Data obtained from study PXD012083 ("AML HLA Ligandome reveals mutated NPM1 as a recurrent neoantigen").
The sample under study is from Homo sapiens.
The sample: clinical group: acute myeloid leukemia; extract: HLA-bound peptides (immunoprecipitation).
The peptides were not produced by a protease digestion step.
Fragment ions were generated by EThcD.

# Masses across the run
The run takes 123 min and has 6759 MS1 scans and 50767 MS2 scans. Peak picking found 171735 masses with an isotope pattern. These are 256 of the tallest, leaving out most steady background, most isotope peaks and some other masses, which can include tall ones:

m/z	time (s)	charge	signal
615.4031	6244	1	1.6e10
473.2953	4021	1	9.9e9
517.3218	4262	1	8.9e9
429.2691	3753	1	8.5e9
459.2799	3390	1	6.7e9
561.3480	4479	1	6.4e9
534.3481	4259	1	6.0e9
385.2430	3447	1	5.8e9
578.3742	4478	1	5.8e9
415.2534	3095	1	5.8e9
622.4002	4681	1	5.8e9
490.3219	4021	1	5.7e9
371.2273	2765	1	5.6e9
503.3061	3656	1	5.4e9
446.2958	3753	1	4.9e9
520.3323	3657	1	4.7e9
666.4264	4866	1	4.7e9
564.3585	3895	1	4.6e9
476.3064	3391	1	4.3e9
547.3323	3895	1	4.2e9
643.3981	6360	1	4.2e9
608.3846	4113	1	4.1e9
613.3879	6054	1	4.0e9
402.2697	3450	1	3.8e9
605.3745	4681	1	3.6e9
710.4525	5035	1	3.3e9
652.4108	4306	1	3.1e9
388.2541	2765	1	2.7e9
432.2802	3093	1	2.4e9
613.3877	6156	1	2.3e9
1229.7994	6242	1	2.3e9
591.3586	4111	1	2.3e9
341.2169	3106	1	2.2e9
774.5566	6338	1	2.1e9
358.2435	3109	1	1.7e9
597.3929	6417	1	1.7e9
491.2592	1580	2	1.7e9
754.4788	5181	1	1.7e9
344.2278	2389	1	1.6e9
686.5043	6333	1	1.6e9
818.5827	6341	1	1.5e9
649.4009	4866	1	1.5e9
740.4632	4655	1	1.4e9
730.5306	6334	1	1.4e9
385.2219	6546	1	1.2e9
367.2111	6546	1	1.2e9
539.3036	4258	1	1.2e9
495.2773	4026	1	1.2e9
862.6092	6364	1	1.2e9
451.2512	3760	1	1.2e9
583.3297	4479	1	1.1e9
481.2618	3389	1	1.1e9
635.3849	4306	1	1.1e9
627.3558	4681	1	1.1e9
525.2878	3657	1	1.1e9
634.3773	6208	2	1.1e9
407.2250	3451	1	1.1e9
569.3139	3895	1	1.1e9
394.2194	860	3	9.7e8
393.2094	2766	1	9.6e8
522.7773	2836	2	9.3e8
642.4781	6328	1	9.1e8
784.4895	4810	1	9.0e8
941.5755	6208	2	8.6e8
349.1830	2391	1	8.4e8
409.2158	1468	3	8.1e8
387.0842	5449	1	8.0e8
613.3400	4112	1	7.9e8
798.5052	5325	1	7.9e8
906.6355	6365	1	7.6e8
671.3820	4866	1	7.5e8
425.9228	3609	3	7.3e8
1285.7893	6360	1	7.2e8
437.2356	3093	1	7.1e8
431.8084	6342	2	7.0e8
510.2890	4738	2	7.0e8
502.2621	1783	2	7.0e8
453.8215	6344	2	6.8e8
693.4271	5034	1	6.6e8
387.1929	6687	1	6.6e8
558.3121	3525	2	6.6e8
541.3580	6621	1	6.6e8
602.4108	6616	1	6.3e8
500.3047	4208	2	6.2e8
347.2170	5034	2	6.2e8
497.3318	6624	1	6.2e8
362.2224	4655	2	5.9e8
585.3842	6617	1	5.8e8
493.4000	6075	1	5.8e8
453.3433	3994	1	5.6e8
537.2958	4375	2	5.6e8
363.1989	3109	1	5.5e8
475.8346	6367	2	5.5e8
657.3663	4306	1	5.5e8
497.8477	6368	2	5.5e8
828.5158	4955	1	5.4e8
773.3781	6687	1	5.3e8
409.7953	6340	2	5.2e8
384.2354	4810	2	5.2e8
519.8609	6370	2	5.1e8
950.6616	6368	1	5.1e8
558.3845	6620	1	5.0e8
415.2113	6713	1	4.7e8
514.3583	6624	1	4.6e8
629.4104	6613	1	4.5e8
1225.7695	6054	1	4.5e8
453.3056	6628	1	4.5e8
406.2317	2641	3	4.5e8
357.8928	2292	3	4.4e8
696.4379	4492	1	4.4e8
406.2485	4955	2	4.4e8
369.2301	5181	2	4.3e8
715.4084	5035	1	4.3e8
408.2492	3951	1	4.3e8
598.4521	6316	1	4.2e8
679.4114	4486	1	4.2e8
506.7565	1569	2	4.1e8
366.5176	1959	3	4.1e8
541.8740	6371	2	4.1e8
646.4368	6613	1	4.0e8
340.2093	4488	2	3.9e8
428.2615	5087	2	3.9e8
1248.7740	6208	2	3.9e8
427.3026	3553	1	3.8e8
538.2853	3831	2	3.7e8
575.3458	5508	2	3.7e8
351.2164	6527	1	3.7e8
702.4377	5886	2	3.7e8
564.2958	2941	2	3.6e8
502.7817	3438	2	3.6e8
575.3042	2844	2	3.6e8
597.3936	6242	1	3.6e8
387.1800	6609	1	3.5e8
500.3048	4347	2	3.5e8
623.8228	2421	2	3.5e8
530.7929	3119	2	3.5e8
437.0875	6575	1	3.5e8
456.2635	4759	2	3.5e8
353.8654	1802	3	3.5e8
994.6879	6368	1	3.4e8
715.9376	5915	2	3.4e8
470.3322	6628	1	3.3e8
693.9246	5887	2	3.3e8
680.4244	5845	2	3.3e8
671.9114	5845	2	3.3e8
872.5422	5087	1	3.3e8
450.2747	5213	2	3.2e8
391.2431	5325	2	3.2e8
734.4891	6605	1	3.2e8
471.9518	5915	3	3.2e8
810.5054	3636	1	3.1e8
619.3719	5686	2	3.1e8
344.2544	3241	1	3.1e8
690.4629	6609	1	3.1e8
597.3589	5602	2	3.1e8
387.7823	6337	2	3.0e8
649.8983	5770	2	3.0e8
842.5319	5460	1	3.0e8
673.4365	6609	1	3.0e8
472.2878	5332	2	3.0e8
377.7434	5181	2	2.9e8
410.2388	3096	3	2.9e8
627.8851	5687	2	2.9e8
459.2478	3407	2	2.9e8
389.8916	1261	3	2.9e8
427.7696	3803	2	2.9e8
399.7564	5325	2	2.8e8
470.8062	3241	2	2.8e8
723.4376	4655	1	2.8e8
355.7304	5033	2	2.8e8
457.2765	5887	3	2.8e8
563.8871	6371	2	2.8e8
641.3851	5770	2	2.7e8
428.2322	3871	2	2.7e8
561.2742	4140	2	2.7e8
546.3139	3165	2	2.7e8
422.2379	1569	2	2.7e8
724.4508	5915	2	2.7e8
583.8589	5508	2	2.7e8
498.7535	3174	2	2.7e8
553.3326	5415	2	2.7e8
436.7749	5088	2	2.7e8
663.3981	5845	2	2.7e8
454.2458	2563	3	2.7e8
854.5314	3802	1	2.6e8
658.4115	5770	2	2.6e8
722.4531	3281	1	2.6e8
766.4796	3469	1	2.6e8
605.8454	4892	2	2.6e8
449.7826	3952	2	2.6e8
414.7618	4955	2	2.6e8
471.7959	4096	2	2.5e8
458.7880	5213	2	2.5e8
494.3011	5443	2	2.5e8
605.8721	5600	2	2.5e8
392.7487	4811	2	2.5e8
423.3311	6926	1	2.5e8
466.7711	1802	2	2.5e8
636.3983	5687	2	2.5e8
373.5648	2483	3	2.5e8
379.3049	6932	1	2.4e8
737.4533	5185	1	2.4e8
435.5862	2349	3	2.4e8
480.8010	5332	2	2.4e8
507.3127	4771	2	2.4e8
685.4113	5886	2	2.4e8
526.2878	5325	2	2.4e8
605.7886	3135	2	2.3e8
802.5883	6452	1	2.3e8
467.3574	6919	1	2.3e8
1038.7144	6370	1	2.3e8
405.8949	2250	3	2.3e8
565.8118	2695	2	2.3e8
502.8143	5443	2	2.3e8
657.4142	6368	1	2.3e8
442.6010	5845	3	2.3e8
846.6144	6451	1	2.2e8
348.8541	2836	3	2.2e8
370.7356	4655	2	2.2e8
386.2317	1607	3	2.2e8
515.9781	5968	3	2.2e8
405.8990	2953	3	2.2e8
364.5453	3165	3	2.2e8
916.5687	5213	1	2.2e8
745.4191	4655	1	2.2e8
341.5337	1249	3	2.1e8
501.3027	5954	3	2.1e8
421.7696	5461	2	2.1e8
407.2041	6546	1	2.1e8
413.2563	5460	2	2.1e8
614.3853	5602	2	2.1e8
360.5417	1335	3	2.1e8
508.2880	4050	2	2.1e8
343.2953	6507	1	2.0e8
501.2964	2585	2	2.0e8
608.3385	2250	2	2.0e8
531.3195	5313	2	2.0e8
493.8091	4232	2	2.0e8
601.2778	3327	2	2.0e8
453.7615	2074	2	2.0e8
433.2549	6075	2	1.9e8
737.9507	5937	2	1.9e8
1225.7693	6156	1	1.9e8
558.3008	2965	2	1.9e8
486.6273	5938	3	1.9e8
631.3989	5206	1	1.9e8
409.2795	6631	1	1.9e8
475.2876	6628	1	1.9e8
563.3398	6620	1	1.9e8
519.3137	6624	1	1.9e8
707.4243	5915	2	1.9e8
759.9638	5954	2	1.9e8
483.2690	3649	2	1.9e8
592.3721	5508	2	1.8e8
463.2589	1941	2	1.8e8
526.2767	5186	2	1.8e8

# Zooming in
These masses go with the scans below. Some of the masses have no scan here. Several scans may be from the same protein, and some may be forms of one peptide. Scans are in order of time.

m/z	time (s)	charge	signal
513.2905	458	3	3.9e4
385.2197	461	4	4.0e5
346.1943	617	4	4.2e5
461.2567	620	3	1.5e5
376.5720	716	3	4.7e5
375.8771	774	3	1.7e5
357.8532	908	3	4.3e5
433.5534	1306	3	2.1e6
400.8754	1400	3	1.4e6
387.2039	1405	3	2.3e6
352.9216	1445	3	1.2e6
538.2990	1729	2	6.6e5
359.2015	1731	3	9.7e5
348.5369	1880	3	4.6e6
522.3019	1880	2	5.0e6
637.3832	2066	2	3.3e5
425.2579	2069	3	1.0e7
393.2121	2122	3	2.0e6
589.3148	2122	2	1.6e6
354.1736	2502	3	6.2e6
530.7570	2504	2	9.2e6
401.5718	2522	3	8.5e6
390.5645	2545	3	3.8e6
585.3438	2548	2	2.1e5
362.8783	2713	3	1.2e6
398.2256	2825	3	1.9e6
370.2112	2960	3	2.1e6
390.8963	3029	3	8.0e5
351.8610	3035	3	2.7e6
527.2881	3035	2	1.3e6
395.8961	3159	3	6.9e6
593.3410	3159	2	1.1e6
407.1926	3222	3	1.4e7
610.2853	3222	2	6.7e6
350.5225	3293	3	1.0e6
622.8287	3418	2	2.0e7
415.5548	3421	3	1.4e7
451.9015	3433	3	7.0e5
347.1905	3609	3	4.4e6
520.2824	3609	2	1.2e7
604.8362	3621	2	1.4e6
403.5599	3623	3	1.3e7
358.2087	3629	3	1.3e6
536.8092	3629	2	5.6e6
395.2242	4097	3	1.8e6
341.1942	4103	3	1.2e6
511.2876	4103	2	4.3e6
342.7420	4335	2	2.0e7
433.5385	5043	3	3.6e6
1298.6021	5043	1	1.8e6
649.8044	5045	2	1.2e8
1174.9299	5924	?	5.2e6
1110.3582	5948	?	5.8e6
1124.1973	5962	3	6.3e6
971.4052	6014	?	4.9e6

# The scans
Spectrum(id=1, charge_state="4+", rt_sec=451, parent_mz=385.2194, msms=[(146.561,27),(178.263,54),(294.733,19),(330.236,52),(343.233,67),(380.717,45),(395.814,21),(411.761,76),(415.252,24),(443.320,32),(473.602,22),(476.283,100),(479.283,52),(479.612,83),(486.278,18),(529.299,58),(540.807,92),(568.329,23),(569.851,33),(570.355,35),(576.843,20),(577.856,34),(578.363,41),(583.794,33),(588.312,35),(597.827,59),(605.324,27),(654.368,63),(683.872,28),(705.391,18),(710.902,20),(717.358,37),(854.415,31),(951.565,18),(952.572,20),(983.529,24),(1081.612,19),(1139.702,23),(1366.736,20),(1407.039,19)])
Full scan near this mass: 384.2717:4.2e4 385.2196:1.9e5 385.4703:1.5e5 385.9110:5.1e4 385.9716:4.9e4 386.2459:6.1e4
Best hit: RRLNKHEENLKT (high, 99%)
Peak identities: c7++ 476.28, c8++ 540.81, c6++ 411.76, c5++ 343.23, c10++ 654.37, c9++ 597.83, c11+++ 479.28, c2+ 330.24, precursor-H2O++++ 380.72, z6+ 717.36, z5+ 588.31, c3+ 443.32, z7+ 854.42, z10++ 605.32, b11+++ 473.60, c7+ isotope 952.57, z11+H+ 1366.74, c7+ 951.57

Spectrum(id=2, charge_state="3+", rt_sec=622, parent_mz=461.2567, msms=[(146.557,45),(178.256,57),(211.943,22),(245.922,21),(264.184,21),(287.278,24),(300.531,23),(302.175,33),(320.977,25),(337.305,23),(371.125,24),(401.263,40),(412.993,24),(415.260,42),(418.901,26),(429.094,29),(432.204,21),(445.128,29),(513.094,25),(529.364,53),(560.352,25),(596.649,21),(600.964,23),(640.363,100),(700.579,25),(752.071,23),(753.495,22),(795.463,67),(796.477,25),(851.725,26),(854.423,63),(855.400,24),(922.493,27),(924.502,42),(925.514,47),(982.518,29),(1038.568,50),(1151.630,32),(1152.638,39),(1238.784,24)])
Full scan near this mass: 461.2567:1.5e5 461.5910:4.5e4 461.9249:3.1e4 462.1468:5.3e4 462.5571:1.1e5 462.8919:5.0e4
Best hit: RLNKHEENLKT (high, 99%)
Peak identities: c10++ 640.36, c6+ 795.46, z7+ 854.42, c4+ 529.36, c7+ 924.50, c3+ 401.26, c9+ isotope 1152.64, c9+ 1151.63, z8+ 982.52

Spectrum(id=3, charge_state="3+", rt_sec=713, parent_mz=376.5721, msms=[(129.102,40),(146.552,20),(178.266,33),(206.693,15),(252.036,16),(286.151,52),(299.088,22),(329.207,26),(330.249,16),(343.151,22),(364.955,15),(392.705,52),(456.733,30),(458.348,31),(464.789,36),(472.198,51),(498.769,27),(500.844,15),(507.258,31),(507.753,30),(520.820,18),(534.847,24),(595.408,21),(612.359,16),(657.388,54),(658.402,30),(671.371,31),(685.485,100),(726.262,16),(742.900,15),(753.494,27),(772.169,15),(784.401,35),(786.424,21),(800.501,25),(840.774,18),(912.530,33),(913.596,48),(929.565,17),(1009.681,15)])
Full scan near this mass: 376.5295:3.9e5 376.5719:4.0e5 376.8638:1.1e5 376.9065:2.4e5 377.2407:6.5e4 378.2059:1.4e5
Best hit: AKIKARDLRG (high, 98%)
Peak identities: c6+ 685.49, c8+ 913.60, y8++ 464.79, z6+ 671.37, c4+ 458.35, z3+ 329.21, c7+ 800.50, z9++ 520.82, c3+ 330.25

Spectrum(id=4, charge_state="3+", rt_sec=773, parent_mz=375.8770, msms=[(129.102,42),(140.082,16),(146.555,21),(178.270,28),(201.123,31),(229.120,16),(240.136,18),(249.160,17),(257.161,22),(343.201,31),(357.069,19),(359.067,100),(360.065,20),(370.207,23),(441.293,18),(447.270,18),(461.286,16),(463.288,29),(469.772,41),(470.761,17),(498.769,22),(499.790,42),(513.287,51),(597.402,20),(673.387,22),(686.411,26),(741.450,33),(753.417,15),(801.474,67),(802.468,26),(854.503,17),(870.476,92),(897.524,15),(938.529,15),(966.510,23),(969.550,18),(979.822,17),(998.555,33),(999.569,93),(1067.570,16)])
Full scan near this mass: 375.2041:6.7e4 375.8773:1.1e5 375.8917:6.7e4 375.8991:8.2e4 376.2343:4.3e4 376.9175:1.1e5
Best hit: (pyro)-QKYPRKHSV (high, 99%)
Peak identities: z7+ 870.48, c6+ 801.47, c8++ 513.29, z8++ 499.79, c7++ 469.77, z8+ 998.56, precursor-NH3+++ 370.21, c2+ 257.16, c5+ 673.39, b2+ 240.14, c7+ 938.53

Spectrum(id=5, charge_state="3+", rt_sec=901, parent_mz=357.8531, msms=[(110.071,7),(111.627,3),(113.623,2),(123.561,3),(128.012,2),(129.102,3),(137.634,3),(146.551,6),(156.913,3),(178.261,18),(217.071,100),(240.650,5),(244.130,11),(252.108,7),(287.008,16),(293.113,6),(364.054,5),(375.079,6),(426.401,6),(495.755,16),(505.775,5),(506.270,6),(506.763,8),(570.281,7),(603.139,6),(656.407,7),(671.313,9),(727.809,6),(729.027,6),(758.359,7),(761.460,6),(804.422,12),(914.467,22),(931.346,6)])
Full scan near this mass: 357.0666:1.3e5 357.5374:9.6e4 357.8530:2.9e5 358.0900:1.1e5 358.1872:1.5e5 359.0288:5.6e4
Best hit: HNFPGTSRR (medium, 80%); alternatively anything else (very low, 20%)
Peak identities: c8+ 914.47, z7+ 804.42, c6+ 671.31, b2+ 252.11, c5+ 570.28, c7+ 758.36, Imm-H 110.07

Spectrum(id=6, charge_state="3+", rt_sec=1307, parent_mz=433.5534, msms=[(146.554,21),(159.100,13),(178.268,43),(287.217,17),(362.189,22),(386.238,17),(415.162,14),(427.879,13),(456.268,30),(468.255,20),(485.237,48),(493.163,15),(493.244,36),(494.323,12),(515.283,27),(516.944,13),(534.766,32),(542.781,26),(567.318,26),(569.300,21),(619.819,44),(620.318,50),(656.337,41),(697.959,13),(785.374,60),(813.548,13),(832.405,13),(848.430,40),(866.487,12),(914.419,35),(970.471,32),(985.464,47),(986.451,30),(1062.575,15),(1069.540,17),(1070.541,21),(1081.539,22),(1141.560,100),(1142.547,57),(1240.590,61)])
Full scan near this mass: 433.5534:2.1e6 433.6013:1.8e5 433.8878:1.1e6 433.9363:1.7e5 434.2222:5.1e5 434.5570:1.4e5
Best hit: DVVHTSEEARR (high, 99%)
Peak identities: c10+ 1141.56, c7+ 785.37, z8++ 485.24, y8+ 985.46, c6+ 656.34, y7+ 848.43, y8++ 493.24, c8+ 914.42, z9++ 534.77, z8+H+ 970.47, z4+ 515.28, y9++ 542.78, y9+++ 362.19, c5+ 569.30, z9+H+ isotope 1070.54, c4+ 468.26, z9+H+ 1069.54, z3+ 386.24, z1+ 159.10, z7+ 832.41, precursor-NH3+++ 427.88

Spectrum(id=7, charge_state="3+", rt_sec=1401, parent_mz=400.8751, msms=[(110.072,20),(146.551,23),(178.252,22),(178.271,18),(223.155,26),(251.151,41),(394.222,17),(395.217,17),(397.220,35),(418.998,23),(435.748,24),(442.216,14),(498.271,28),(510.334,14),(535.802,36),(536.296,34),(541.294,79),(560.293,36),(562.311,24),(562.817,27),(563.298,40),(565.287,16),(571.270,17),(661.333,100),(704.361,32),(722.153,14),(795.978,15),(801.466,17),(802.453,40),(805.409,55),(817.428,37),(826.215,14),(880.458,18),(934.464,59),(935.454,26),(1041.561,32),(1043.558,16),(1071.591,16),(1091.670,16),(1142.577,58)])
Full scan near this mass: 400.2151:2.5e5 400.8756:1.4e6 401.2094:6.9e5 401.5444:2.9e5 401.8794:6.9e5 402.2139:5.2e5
Best hit: HLETYRRPE (high, 99%)
Peak identities: c5+ 661.33, z4+ 541.29, z7+ 934.46, z6+ 805.41, b2+ 251.15, c6+ 817.43, c8++ 535.80, c3+ 397.22, z5+ 704.36, c4+ 498.27, a2+ 223.16, z7+H+ 935.45, Imm-H 110.07

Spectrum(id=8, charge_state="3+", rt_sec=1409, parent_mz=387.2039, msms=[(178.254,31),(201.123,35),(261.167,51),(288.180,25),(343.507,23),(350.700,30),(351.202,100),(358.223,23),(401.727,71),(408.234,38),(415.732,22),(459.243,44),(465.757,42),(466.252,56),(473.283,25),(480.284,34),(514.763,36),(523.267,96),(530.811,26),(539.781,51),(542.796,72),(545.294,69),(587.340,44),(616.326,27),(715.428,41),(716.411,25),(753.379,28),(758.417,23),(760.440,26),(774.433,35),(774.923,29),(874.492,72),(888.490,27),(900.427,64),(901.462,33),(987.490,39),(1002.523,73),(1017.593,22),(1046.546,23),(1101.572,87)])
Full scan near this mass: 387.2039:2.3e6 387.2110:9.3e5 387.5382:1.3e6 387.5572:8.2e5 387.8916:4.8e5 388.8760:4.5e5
Best hit: RSFHRTQDL (high, 99%)
Peak identities: c5++ 351.20, c8++ 523.27, c6++ 401.73, c4+ 545.29, z7+ 900.43, c2+ 261.17, c7++ 465.76, z8+ 987.49, c3+ 408.23, b8++ 514.76, z6+ 753.38, z5+ 616.33

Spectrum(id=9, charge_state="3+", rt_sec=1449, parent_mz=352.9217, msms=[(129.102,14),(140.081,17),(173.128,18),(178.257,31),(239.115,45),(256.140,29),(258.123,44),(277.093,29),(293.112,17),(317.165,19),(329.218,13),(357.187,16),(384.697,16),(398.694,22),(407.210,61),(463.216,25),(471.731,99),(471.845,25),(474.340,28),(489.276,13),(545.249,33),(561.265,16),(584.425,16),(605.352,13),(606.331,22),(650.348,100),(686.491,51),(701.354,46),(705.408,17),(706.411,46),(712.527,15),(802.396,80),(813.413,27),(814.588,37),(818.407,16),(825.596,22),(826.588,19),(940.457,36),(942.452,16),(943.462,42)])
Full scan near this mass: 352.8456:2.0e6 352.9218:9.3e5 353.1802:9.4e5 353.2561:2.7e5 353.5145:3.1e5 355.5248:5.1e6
Best hit: KSIKIVKKL (high, 99%)
Peak identities: c6+ 686.49, c7+ 814.59, c4+ 474.34, c8++ 471.85, z5+ 584.43, z6+ 712.53, b3+ 329.22

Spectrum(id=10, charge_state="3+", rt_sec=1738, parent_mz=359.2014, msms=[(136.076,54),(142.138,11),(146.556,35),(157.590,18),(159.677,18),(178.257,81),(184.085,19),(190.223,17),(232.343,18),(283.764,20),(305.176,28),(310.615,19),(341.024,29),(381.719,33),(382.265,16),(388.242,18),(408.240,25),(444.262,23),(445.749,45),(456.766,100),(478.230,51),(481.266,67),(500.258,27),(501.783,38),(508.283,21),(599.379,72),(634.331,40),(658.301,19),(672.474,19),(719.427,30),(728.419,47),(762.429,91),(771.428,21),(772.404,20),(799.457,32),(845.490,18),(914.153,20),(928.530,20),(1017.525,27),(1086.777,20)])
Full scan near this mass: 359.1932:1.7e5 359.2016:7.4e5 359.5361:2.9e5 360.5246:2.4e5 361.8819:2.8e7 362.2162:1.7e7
Best hit: YPAERKQAL (high, 99%)
Peak identities: y8++ 456.77, c6+ 762.43, z5+ 599.38, c8++ 481.27, Imm-Y 136.08, c4+ 478.23, z6+ 728.42, c7++ 445.75, c5+ 634.33, c6++ 381.72, z7+ 799.46, y7++ 408.24

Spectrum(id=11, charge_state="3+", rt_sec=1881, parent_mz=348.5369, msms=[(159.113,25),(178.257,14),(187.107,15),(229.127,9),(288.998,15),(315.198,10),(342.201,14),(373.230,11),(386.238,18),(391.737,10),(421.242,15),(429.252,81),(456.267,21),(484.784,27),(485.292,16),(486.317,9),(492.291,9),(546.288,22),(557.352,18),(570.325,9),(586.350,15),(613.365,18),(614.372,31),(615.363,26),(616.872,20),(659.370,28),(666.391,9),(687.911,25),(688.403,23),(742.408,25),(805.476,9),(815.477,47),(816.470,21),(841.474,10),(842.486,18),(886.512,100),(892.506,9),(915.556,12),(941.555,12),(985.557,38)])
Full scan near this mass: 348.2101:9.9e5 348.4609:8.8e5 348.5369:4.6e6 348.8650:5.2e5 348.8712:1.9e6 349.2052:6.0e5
Best hit: SVVEGGLRAR (high, 99%)
Peak identities: c9+ 886.51, y8++ 429.25, c8+ 815.48, z6+H+ 614.37, c7+ 659.37, z7+ 742.41, a2+ 159.11, c6+ 546.29, z6+ 613.37, z3+ 386.24, z5+H+ 557.35, z8+H+ 842.49, b2+ 187.11, z8++ 421.24, z9+H+ 941.56, z8+ 841.47, y6++ 315.20, y2-NH3+ 229.13

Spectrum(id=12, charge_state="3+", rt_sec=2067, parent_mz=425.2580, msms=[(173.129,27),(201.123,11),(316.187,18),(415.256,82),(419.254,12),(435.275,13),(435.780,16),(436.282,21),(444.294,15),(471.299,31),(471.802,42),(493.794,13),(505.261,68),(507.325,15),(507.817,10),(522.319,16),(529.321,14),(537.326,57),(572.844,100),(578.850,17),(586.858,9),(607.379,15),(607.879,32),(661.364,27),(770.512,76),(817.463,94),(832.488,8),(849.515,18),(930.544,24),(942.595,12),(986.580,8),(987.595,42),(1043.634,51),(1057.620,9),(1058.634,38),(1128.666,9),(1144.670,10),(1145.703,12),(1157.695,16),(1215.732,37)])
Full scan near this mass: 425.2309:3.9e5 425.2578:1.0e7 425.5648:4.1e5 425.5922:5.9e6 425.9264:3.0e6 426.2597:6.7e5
Best hit: TVADTRRLITK (high, 99%)
Peak identities: c10++ 572.84, c7+ 817.46, z6+ 770.51, c5+ 505.26, y9++ 537.33, c9+ 1043.63, z8+H+ 987.60, z9+H+ 1058.63, a2+ 173.13, c6+ 661.36, c8+ 930.54, z7++ 436.28, z10++ 578.85, z10+H+ 1157.70, y7-NH3++ 435.78, c9++ 522.32, y7++ 444.29, z9++ 529.32, z8++ 493.79, precursor-H2O+++ 419.25, b2+ 201.12, c10+ 1144.67, z9+ 1057.62, y10++ 586.86, z8+ 986.58

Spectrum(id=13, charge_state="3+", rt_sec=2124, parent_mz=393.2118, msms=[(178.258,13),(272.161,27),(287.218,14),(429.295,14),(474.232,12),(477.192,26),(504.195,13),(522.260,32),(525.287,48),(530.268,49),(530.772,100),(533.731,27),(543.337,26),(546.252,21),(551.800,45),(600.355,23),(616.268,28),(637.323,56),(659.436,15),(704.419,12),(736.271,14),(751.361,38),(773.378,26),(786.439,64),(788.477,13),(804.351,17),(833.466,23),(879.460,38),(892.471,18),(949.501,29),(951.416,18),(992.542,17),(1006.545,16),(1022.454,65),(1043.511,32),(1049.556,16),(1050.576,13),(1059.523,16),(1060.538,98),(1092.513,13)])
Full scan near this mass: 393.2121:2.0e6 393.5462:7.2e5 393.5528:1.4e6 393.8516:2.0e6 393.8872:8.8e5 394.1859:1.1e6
Best hit: EAQEGLQKFK (fairly high, 90%)
Peak identities: c7+ 773.38, z7+ 833.47, z6+ 704.42

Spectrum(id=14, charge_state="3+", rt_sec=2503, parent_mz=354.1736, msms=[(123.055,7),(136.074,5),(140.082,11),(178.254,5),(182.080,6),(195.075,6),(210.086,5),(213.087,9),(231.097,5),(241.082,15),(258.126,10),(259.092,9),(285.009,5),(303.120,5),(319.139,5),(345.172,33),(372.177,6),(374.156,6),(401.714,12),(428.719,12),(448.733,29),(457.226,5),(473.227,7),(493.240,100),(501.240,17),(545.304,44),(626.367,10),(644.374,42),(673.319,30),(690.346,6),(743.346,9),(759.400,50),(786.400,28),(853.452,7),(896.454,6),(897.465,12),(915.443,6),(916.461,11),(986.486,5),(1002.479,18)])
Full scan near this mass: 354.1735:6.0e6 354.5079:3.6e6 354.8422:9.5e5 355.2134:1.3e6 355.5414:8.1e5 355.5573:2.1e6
Best hit: EELRVDHY (high, 99%)
Peak identities: c6+ 759.40, c4+ 545.30, c5+ 644.37, y5++ 345.17, z5+ 673.32, c7++ 448.73, z6+ 786.40, b2-H2O+ 241.08, y6++ 401.71, b2+ 259.09, c7+ 896.45, b3+ 372.18, z7+ 915.44, y1+ 182.08, Imm-Y 136.07, y7-H2O++ 457.23, y2+ 319.14, z2+ 303.12, a2+ 231.10

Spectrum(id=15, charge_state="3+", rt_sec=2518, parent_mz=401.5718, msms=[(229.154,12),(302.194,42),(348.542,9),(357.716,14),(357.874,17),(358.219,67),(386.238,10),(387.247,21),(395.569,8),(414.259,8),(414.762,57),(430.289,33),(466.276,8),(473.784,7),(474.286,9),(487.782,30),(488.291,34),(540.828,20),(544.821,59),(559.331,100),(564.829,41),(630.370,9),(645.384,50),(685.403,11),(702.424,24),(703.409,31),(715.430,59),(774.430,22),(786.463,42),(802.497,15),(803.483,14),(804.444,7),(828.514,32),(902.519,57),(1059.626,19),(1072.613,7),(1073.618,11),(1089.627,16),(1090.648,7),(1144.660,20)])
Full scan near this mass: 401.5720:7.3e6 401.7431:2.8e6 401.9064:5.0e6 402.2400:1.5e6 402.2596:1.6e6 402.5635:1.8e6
Best hit: QRKERLYPL (high, 99%)
Peak identities: c4+ 559.33, c5++ 358.22, c8++ 544.82, c5+ 715.43, z7+ 902.52, c6++ 414.76, z5+ 645.38, c2+ 302.19, c3+ 430.29, c6+ 828.51, b7++ 487.78, z6+ 774.43, z8+H+ 1059.63, y2+ 229.15, precursor-H2O+++ 395.57

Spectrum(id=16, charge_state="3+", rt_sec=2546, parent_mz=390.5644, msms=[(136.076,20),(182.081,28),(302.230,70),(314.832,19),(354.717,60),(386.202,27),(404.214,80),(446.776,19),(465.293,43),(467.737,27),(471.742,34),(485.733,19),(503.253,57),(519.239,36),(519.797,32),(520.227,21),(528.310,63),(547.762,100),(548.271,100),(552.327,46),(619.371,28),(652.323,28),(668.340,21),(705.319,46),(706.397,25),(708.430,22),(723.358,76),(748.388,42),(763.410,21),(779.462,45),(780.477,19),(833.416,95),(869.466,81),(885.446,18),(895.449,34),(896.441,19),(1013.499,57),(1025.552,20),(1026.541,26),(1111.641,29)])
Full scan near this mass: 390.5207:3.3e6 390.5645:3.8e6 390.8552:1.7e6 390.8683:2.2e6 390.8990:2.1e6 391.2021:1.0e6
Best hit: KRYSRALYL (high, 99%)
Peak identities: z7+ 869.47, c2+ 302.23, c8++ 528.31, c5++ 354.72, c4+ 552.33, c6+ 779.46, c3+ 465.29, b8++ 519.80, z5+ 619.37, z6+ 706.40, c5+ 708.43, Imm-Y 136.08, z8+ 1025.55, c7++ 446.78

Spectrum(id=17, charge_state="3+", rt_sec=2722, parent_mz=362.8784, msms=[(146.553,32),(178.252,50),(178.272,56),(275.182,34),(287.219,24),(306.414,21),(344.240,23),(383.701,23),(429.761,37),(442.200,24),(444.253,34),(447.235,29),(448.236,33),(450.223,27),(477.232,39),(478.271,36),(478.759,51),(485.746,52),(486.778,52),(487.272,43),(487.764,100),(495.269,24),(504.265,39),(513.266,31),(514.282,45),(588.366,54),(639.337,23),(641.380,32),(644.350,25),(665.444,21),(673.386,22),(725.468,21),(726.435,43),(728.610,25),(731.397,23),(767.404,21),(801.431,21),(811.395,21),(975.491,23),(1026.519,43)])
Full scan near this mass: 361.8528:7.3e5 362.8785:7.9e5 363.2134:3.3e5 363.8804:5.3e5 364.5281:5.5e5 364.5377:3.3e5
Best hit: LRMAVRNNL (medium, 80%); alternatively anything else (very low, 20%)
Peak identities: c5+ 588.37, c8++ 486.78, y8-NH3++ 478.76, y8++ 487.27, c7++ 429.76, b8++ 478.27, c2+ 287.22, z7+ 801.43

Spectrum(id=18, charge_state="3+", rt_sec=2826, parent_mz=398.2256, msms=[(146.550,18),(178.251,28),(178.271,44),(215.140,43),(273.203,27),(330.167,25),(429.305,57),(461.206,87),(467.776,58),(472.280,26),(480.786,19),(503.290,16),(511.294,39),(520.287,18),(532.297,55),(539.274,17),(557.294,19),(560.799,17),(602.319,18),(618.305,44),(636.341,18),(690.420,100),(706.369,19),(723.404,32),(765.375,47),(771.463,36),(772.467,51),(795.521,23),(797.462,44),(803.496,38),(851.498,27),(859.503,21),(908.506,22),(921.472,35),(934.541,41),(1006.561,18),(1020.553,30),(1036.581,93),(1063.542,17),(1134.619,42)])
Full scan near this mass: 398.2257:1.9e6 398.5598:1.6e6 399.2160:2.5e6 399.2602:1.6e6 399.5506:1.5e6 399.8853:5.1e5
Best hit: RVRFNLMEK (high, 99%)
Peak identities: c5+ 690.42, y8+ 1036.58, c7++ 467.78, c3+ 429.31, c8++ 532.30, z6+ 765.38, z5+ 618.31, c7+ 934.54, c6+ 803.50, z7+ 921.47, z8+ 1020.55, c2+ 273.20, y4+ 520.29

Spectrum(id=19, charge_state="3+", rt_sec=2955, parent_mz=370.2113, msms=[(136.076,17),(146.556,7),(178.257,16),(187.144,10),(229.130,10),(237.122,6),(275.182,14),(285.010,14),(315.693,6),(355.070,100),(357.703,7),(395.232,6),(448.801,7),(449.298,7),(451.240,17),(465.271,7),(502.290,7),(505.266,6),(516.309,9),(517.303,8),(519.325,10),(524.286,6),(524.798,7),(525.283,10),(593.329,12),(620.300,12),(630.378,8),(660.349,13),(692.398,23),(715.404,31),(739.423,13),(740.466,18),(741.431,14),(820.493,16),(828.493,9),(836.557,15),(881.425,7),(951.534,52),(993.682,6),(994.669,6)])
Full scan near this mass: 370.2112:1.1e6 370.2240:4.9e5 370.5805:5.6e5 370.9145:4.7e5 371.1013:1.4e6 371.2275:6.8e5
Best hit: YTITPVKMR (high, 99%)
Peak identities: c8+ 951.53, z6+ 715.40, c6+ 692.40, Imm-Y 136.08, c7+ 820.49, c5+ 593.33, z7+ 828.49, y5+ 630.38, z4+ 517.30, z8++ 465.27, y6-NH3++ 357.70, a2+ 237.12, y5++ 315.69, c3+ 395.23

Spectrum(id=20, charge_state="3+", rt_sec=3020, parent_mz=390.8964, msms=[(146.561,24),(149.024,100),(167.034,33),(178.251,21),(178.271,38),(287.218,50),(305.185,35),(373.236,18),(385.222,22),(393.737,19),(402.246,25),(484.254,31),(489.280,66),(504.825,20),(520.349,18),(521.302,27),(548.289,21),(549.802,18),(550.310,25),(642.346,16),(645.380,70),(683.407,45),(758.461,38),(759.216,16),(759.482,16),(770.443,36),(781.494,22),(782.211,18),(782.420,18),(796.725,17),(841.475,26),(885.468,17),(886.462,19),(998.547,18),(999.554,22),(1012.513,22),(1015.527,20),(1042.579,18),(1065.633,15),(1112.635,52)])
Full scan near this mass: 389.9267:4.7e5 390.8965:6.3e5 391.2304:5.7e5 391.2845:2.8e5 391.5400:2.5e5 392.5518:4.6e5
Best hit: RLDSRLWPK (high, 99%)
Peak identities: c5+ 645.38, c4+ 489.28, c2+ 287.22, z5+ 683.41, c6+ 758.46, z6+ 770.44, c8++ 521.30, c3+ 402.25, b3+ 385.22, z8+ isotope 999.55, y6++ 393.74, z8+ 998.55, z7+ 885.47

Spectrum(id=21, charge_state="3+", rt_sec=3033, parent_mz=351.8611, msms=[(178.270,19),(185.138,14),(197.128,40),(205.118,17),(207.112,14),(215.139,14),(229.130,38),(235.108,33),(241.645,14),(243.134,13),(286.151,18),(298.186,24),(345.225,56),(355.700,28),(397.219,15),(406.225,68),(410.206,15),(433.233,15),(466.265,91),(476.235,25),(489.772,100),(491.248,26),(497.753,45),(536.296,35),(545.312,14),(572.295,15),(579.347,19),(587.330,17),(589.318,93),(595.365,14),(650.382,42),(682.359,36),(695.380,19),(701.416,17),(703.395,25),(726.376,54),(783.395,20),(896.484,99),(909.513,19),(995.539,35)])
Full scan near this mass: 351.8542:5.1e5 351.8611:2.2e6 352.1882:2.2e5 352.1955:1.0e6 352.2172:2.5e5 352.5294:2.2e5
Best hit: ELTDLHGLR (high, 99%)
Peak identities: c8+ 896.48, c5+ 589.32, z4+ 466.27, y7++ 406.23, y3+ 345.23, c6+ 726.38, y6++ 355.70, c4+ 476.24, y5++ 298.19, c7+ 783.40, z6+H+ 695.38, z5+ 579.35, z8+H+ 909.51, y7-H2O++ 397.22, b5+ 572.30, y4++ 241.65, a2+ 215.14, y5+ 595.37, b2+ 243.13

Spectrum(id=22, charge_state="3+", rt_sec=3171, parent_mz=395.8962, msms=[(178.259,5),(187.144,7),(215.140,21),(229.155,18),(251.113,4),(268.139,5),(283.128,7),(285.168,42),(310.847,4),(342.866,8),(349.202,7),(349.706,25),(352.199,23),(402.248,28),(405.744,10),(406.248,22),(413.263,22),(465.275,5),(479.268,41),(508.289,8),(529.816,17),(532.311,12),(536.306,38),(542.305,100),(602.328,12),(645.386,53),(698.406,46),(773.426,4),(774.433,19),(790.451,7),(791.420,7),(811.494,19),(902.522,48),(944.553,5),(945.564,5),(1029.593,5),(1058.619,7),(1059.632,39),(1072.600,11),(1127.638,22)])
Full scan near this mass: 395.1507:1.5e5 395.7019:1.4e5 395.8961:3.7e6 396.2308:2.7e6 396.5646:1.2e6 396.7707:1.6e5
Against scan 15, this peptide measures about 17.03 Da lighter. Recurring here: that scan's y2+, z5+, z6+ and z7+. Moved by the same mass, divided by the ion's charge: that scan's b7++ to 479.27, c2+ to 285.17, c3+ to 413.26, c4+ to 542.31, c5+ to 698.41.
Best hit: (pyro)-QRKERLYPL (high, 99%)
Peak identities: c4+ 542.31, z5+ 645.39, z7+ 902.52, c5+ 698.41, c2+ 285.17, b7++ 479.27, z8+H+ 1059.63, c8++ 536.31, c5++ 349.71, c6++ 406.25, c3+ 413.26, c6+ 811.49, z6+ 774.43, y2+ 229.16, z8++ 529.82, z8+ 1058.62, y6+ 790.45, b2+ 268.14, y6-NH3+ 773.43, b2-NH3+ 251.11

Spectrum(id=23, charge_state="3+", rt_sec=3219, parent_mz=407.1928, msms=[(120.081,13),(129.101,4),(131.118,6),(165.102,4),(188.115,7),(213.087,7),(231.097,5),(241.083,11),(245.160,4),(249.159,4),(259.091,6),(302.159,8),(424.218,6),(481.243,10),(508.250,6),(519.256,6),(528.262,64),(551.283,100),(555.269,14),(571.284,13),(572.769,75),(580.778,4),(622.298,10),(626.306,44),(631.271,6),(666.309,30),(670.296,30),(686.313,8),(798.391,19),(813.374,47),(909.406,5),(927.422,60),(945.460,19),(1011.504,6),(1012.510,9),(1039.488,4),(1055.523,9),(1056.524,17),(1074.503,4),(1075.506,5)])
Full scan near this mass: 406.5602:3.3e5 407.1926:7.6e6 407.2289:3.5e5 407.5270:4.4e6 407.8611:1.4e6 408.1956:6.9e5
Best hit: EEFKDFNKY (high, 99%)
Peak identities: c4+ 551.28, c8++ 528.26, c7+ 927.42, c6+ 813.37, c5+ 666.31, z5+ 670.30, z7+ 945.46, z6+ 798.39, z4+ 555.27, y4+ 571.28, Imm-F 120.08, b2-H2O+ 241.08, y7++ 481.24, c8+ 1055.52, y5+ 686.31, b5-H2O+ 631.27, y3+ 424.22, b2+ 259.09, z8+H+ 1075.51, a2+ 231.10, z8+ 1074.50

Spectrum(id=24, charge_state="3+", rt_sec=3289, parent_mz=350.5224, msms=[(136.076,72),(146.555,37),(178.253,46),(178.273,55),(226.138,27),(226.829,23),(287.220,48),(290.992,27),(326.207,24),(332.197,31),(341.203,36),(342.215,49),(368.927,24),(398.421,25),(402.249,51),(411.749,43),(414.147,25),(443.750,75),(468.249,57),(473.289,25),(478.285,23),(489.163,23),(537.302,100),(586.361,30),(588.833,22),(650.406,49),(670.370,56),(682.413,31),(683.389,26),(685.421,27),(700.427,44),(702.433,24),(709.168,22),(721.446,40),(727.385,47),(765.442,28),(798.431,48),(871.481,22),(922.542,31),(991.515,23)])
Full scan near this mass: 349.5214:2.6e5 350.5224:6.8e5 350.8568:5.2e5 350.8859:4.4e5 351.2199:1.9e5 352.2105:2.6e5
Best hit: YGYLRGAHL (high, 99%)
Peak identities: z5+ 537.30, y8++ 443.75, Imm-Y 136.08, c8++ 468.25, c5+ 670.37, c7+ 798.43, c6+ 727.39, z8+H+ 871.48

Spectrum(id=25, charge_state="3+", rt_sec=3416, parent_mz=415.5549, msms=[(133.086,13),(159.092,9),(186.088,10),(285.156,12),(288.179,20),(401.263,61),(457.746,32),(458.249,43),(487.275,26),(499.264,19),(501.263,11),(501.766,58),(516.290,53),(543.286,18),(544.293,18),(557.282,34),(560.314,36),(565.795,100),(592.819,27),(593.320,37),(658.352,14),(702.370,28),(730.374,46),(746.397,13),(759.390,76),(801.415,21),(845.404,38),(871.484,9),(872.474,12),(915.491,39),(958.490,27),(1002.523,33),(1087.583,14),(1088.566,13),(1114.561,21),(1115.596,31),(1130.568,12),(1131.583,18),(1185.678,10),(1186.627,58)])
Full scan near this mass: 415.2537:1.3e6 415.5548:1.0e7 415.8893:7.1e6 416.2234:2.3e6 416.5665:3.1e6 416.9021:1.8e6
Best hit: NRIDWGRSQL (high, 99%)
Peak identities: c9++ 565.80, c6+ 759.39, c3+ 401.26, c8++ 501.77, c4+ 516.29, z6+ 730.37, c7++ 458.25, c7+ 915.49, z7+ 845.40, y5+ 560.31, b9++ 557.28, c8+ 1002.52, z9+H+ 1115.60, c5+ 702.37, z8+ 958.49, z4+ 487.28, c2+ 288.18, b4+ 499.26, z5+ 544.29, y5-NH3+ 543.29, y6+ 746.40, Imm-W 159.09

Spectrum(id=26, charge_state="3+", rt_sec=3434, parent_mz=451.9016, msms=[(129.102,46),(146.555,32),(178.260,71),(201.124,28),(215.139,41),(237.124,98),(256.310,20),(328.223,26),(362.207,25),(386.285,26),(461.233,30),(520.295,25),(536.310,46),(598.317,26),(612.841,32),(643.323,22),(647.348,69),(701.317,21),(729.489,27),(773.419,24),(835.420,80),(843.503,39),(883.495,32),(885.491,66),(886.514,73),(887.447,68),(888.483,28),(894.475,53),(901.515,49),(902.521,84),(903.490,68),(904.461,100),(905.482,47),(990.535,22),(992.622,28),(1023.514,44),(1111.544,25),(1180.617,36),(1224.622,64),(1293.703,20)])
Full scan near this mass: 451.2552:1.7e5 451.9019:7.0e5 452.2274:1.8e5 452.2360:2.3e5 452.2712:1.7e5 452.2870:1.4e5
Best hit: DAKESSTVFELK (fairly high, 90%)
Peak identities: c8+ 835.42, c11+ 1224.62, z8+ 894.48, y1-H2O+ 129.10, y4+ 536.31, z9+ 1023.51, c4+ 461.23, z4+ 520.30, c10+ 1111.54, b7-H2O+ 701.32

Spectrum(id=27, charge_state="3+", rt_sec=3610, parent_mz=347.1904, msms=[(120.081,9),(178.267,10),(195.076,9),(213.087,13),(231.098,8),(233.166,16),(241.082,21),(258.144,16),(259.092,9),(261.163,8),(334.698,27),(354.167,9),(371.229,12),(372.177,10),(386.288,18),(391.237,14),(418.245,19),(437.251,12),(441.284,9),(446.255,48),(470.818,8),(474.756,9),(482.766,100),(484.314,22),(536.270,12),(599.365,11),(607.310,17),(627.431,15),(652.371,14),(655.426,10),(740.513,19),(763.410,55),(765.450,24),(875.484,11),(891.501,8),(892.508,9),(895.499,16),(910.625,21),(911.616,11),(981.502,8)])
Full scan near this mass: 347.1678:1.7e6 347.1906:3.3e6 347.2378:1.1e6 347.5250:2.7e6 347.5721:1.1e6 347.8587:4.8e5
Best hit: EELFARKF (high, 99%)
Peak identities: c6+ 763.41, c7++ 446.26, y5++ 334.70, z6+ 765.45, b2-H2O+ 241.08, c5+ 607.31, z7+H+ 895.50, y6++ 391.24, z5+ 652.37, c4+ 536.27, b3+ 372.18, Imm-F 120.08, b3-H2O+ 354.17, b2+ 259.09, y7-H2O+ 892.51, y4++ 261.16, a2+ 231.10, c7+ 891.50

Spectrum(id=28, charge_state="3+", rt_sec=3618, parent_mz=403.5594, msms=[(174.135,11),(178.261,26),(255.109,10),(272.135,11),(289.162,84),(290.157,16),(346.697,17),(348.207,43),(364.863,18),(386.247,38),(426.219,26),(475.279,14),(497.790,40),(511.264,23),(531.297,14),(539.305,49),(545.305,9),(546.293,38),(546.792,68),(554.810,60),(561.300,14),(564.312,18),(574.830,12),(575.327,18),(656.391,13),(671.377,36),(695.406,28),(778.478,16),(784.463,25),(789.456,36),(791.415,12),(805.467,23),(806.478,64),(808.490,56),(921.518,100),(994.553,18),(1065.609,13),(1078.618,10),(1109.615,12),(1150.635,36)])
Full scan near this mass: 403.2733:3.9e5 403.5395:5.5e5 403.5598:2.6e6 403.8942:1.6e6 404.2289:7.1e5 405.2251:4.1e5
Best hit: DRHIRIWNV (high, 99%)
Peak identities: z7+ 921.52, c2+ 289.16, c8++ 554.81, c6+ 808.49, c4+ 539.31, c5++ 348.21, c7++ 497.79, b8++ 546.29, z5+ 671.38, c5+ 695.41, c3+ 426.22, z6+ 784.46, y4+ 531.30, b2+ 272.14, b2-NH3+ 255.11

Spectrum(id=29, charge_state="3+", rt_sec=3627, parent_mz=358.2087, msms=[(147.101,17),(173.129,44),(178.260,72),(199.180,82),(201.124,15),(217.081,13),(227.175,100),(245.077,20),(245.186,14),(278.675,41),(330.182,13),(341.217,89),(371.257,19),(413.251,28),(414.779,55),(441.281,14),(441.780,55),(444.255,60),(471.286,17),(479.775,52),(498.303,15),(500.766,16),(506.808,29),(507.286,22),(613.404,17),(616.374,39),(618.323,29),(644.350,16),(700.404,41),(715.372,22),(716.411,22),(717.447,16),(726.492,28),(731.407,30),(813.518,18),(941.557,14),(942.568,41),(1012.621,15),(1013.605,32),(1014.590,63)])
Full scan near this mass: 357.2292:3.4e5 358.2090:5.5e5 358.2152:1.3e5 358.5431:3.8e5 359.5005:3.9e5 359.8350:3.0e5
Best hit: DESIRLRAL (high, 99%)
Peak identities: c7++ 444.26, y7++ 414.78, c8++ 479.78, z8+H+ 942.57, c6+ 731.41, c5+ 618.32, b2+ 245.08, y6++ 371.26, z8++ 471.29, z8+ 941.56, a2+ 217.08

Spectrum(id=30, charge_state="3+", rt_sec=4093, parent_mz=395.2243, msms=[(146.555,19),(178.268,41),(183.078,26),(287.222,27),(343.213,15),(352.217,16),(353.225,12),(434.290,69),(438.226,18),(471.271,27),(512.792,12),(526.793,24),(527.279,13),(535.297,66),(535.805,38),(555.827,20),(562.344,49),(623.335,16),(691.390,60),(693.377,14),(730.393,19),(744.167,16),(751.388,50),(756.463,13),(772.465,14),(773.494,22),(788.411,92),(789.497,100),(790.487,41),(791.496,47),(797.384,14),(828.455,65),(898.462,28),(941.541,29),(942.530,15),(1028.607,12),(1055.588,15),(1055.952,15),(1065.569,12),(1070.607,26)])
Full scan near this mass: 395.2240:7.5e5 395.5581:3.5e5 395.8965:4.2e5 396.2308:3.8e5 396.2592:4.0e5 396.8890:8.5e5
Best hit: IRFQEHLQL (high, 99%)
Peak identities: c3+ 434.29, c8++ 535.30, c6+ 828.46, c5+ 691.39, z6+ 751.39, c4+ 562.34, c7+ 941.54, z7+ 898.46, c2+ 287.22, c7++ 471.27, b8++ 526.79, z5+ 623.34, y8-NH3++ 527.28

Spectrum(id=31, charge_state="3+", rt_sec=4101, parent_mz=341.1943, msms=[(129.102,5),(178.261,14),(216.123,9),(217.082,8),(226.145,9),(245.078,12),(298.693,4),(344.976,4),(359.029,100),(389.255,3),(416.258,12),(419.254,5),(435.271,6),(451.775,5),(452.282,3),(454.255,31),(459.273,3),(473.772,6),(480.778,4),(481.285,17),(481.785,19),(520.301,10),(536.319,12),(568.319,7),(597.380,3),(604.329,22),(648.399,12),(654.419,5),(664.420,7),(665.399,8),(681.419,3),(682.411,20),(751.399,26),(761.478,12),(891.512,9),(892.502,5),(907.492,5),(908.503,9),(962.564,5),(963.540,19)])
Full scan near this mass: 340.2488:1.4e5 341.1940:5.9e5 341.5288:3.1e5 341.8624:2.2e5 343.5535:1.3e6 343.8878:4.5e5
Best hit: DELKTFRL (high, 99%)
Peak identities: c7++ 454.26, c6+ 751.40, c5+ 604.33, z6+ 761.48, y4+ 536.32, b2+ 245.08, z5+ 648.40, z4+ 520.30, a2+ 217.08, y5+ 664.42, y3+ 435.27, c7+ 907.49, z3+ 419.25, y6++ 389.26

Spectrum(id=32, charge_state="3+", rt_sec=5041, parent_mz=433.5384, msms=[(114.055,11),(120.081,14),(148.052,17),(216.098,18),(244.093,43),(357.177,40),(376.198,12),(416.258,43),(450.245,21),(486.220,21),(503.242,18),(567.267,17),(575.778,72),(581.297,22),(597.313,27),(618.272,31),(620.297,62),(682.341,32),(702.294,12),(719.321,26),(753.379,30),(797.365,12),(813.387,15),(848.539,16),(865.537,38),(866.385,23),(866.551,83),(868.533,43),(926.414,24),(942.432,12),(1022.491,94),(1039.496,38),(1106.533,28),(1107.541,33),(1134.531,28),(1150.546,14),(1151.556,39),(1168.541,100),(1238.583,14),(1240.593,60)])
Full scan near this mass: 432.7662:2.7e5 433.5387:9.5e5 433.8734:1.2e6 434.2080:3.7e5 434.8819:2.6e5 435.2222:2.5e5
Best hit: NEIEDTFRQF (high, 99%)
Peak identities: z9+ 1168.54, c8+ 1022.49, c9++ 575.78, b2+ 244.09, b3+ 357.18, z8+ 1039.50, z5+ 682.34, c5+ 618.27, y4+ 597.31, c6+ 719.32, z7+ 926.41, c7+ 866.39, z4+ 581.30, b4+ 486.22, y3+ 450.25, a2+ 216.10, c4+ 503.24, b9++ 567.27, y6+ 813.39, Imm-F 120.08, c9+ 1150.55, z6+ 797.37, b6+ 702.29, y7+ 942.43

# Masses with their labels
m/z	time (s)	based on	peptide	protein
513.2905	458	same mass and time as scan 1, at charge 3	RRLNKHEENLKT	RPL35
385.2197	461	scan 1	RRLNKHEENLKT	RPL35
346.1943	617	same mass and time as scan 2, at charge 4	RLNKHEENLKT	RPL35
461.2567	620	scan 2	RLNKHEENLKT	RPL35
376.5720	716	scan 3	AKIKARDLRG	RPL35
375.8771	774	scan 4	(pyro)-QKYPRKHSV	COPG2
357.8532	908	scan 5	HNFPGTSRR (uncertain)	KPTN, if the peptide is right
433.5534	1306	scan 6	DVVHTSEEARR	XPOT
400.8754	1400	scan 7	HLETYRRPE	COX8A
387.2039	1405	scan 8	RSFHRTQDL	BMS1
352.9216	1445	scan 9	KSIKIVKKL	BMS1
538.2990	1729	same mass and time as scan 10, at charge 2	YPAERKQAL	XPOT
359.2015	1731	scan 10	YPAERKQAL	XPOT
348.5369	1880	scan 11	SVVEGGLRAR	SKIC2
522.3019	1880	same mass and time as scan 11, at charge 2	SVVEGGLRAR	SKIC2
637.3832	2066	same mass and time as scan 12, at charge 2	TVADTRRLITK	SNX3
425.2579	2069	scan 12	TVADTRRLITK	SNX3
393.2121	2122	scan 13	EAQEGLQKFK	VMA22
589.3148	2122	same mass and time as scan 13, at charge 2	EAQEGLQKFK	VMA22
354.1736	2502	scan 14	EELRVDHY	DBF4
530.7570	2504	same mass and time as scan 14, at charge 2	EELRVDHY	DBF4
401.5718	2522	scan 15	QRKERLYPL	RPL35
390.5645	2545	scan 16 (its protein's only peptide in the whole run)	KRYSRALYL	ANAPC7 (rests on one peptide)
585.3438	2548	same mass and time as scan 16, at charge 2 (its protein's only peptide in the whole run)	KRYSRALYL	ANAPC7 (rests on one peptide)
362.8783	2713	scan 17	LRMAVRNNL (uncertain)	CLTC, if the peptide is right
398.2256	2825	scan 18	RVRFNLMEK	SF3B5
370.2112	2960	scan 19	YTITPVKMR	MRPL2
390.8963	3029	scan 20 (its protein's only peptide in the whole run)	RLDSRLWPK	DDIT4 (rests on one peptide)
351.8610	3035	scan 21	ELTDLHGLR	UNC13D
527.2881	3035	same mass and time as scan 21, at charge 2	ELTDLHGLR	UNC13D
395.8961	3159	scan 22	(pyro)-QRKERLYPL	RPL35
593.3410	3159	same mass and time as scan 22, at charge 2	(pyro)-QRKERLYPL	RPL35
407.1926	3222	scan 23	EEFKDFNKY	KDM4B
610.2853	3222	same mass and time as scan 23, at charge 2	EEFKDFNKY	KDM4B
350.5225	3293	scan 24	YGYLRGAHL	BMS1
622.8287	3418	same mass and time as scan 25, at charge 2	NRIDWGRSQL	VMA22
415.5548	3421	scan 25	NRIDWGRSQL	VMA22
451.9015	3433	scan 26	DAKESSTVFELK	ELOB
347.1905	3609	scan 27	EELFARKF	CLTC
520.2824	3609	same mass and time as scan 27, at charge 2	EELFARKF	CLTC
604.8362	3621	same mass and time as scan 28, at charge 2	DRHIRIWNV	CDC20
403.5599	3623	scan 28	DRHIRIWNV	CDC20
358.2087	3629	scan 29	DESIRLRAL	AP3D1
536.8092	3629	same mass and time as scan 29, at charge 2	DESIRLRAL	AP3D1
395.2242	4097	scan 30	IRFQEHLQL	CLTC
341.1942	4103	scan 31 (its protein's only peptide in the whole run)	DELKTFRL	CDC25B (rests on one peptide)
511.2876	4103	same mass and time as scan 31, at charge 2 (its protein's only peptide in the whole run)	DELKTFRL	CDC25B (rests on one peptide)
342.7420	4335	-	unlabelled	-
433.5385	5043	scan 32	NEIEDTFRQF	ATP6V1F
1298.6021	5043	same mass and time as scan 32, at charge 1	NEIEDTFRQF	ATP6V1F
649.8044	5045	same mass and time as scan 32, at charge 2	NEIEDTFRQF	ATP6V1F
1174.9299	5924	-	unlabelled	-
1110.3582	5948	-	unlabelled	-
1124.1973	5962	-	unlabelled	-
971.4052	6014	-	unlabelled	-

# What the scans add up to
- Scans 1, 2, 3, 15 and 22: 4 peptides of Large ribosomal subunit protein uL29 (RPL35, P42766). These scans cover residues 2-11, 93-104 and 108-116 of its 123 residues.
- Scans 6 and 10: 2 peptides of Exportin-T (XPOT, O43592). These scans cover residues 157-167 and 608-616 of its 962 residues.
- Scans 8, 9 and 24: 3 peptides of Ribosome biogenesis protein BMS1 homolog (BMS1, Q14692). These scans cover residues 55-63, 283-291 and 1019-1027 of its 1282 residues.
- Scans 13 and 25: 2 peptides of Vacuolar ATPase assembly protein VMA22 (VMA22, Q96NT0). These scans cover residues 73-82 and 156-165 of its 180 residues.
- Scans 27 and 30: 2 peptides of Clathrin heavy chain 1 (CLTC, Q00610). These scans cover residues 7-15 and 361-368 of its 1675 residues. Scan 17 may belong here too.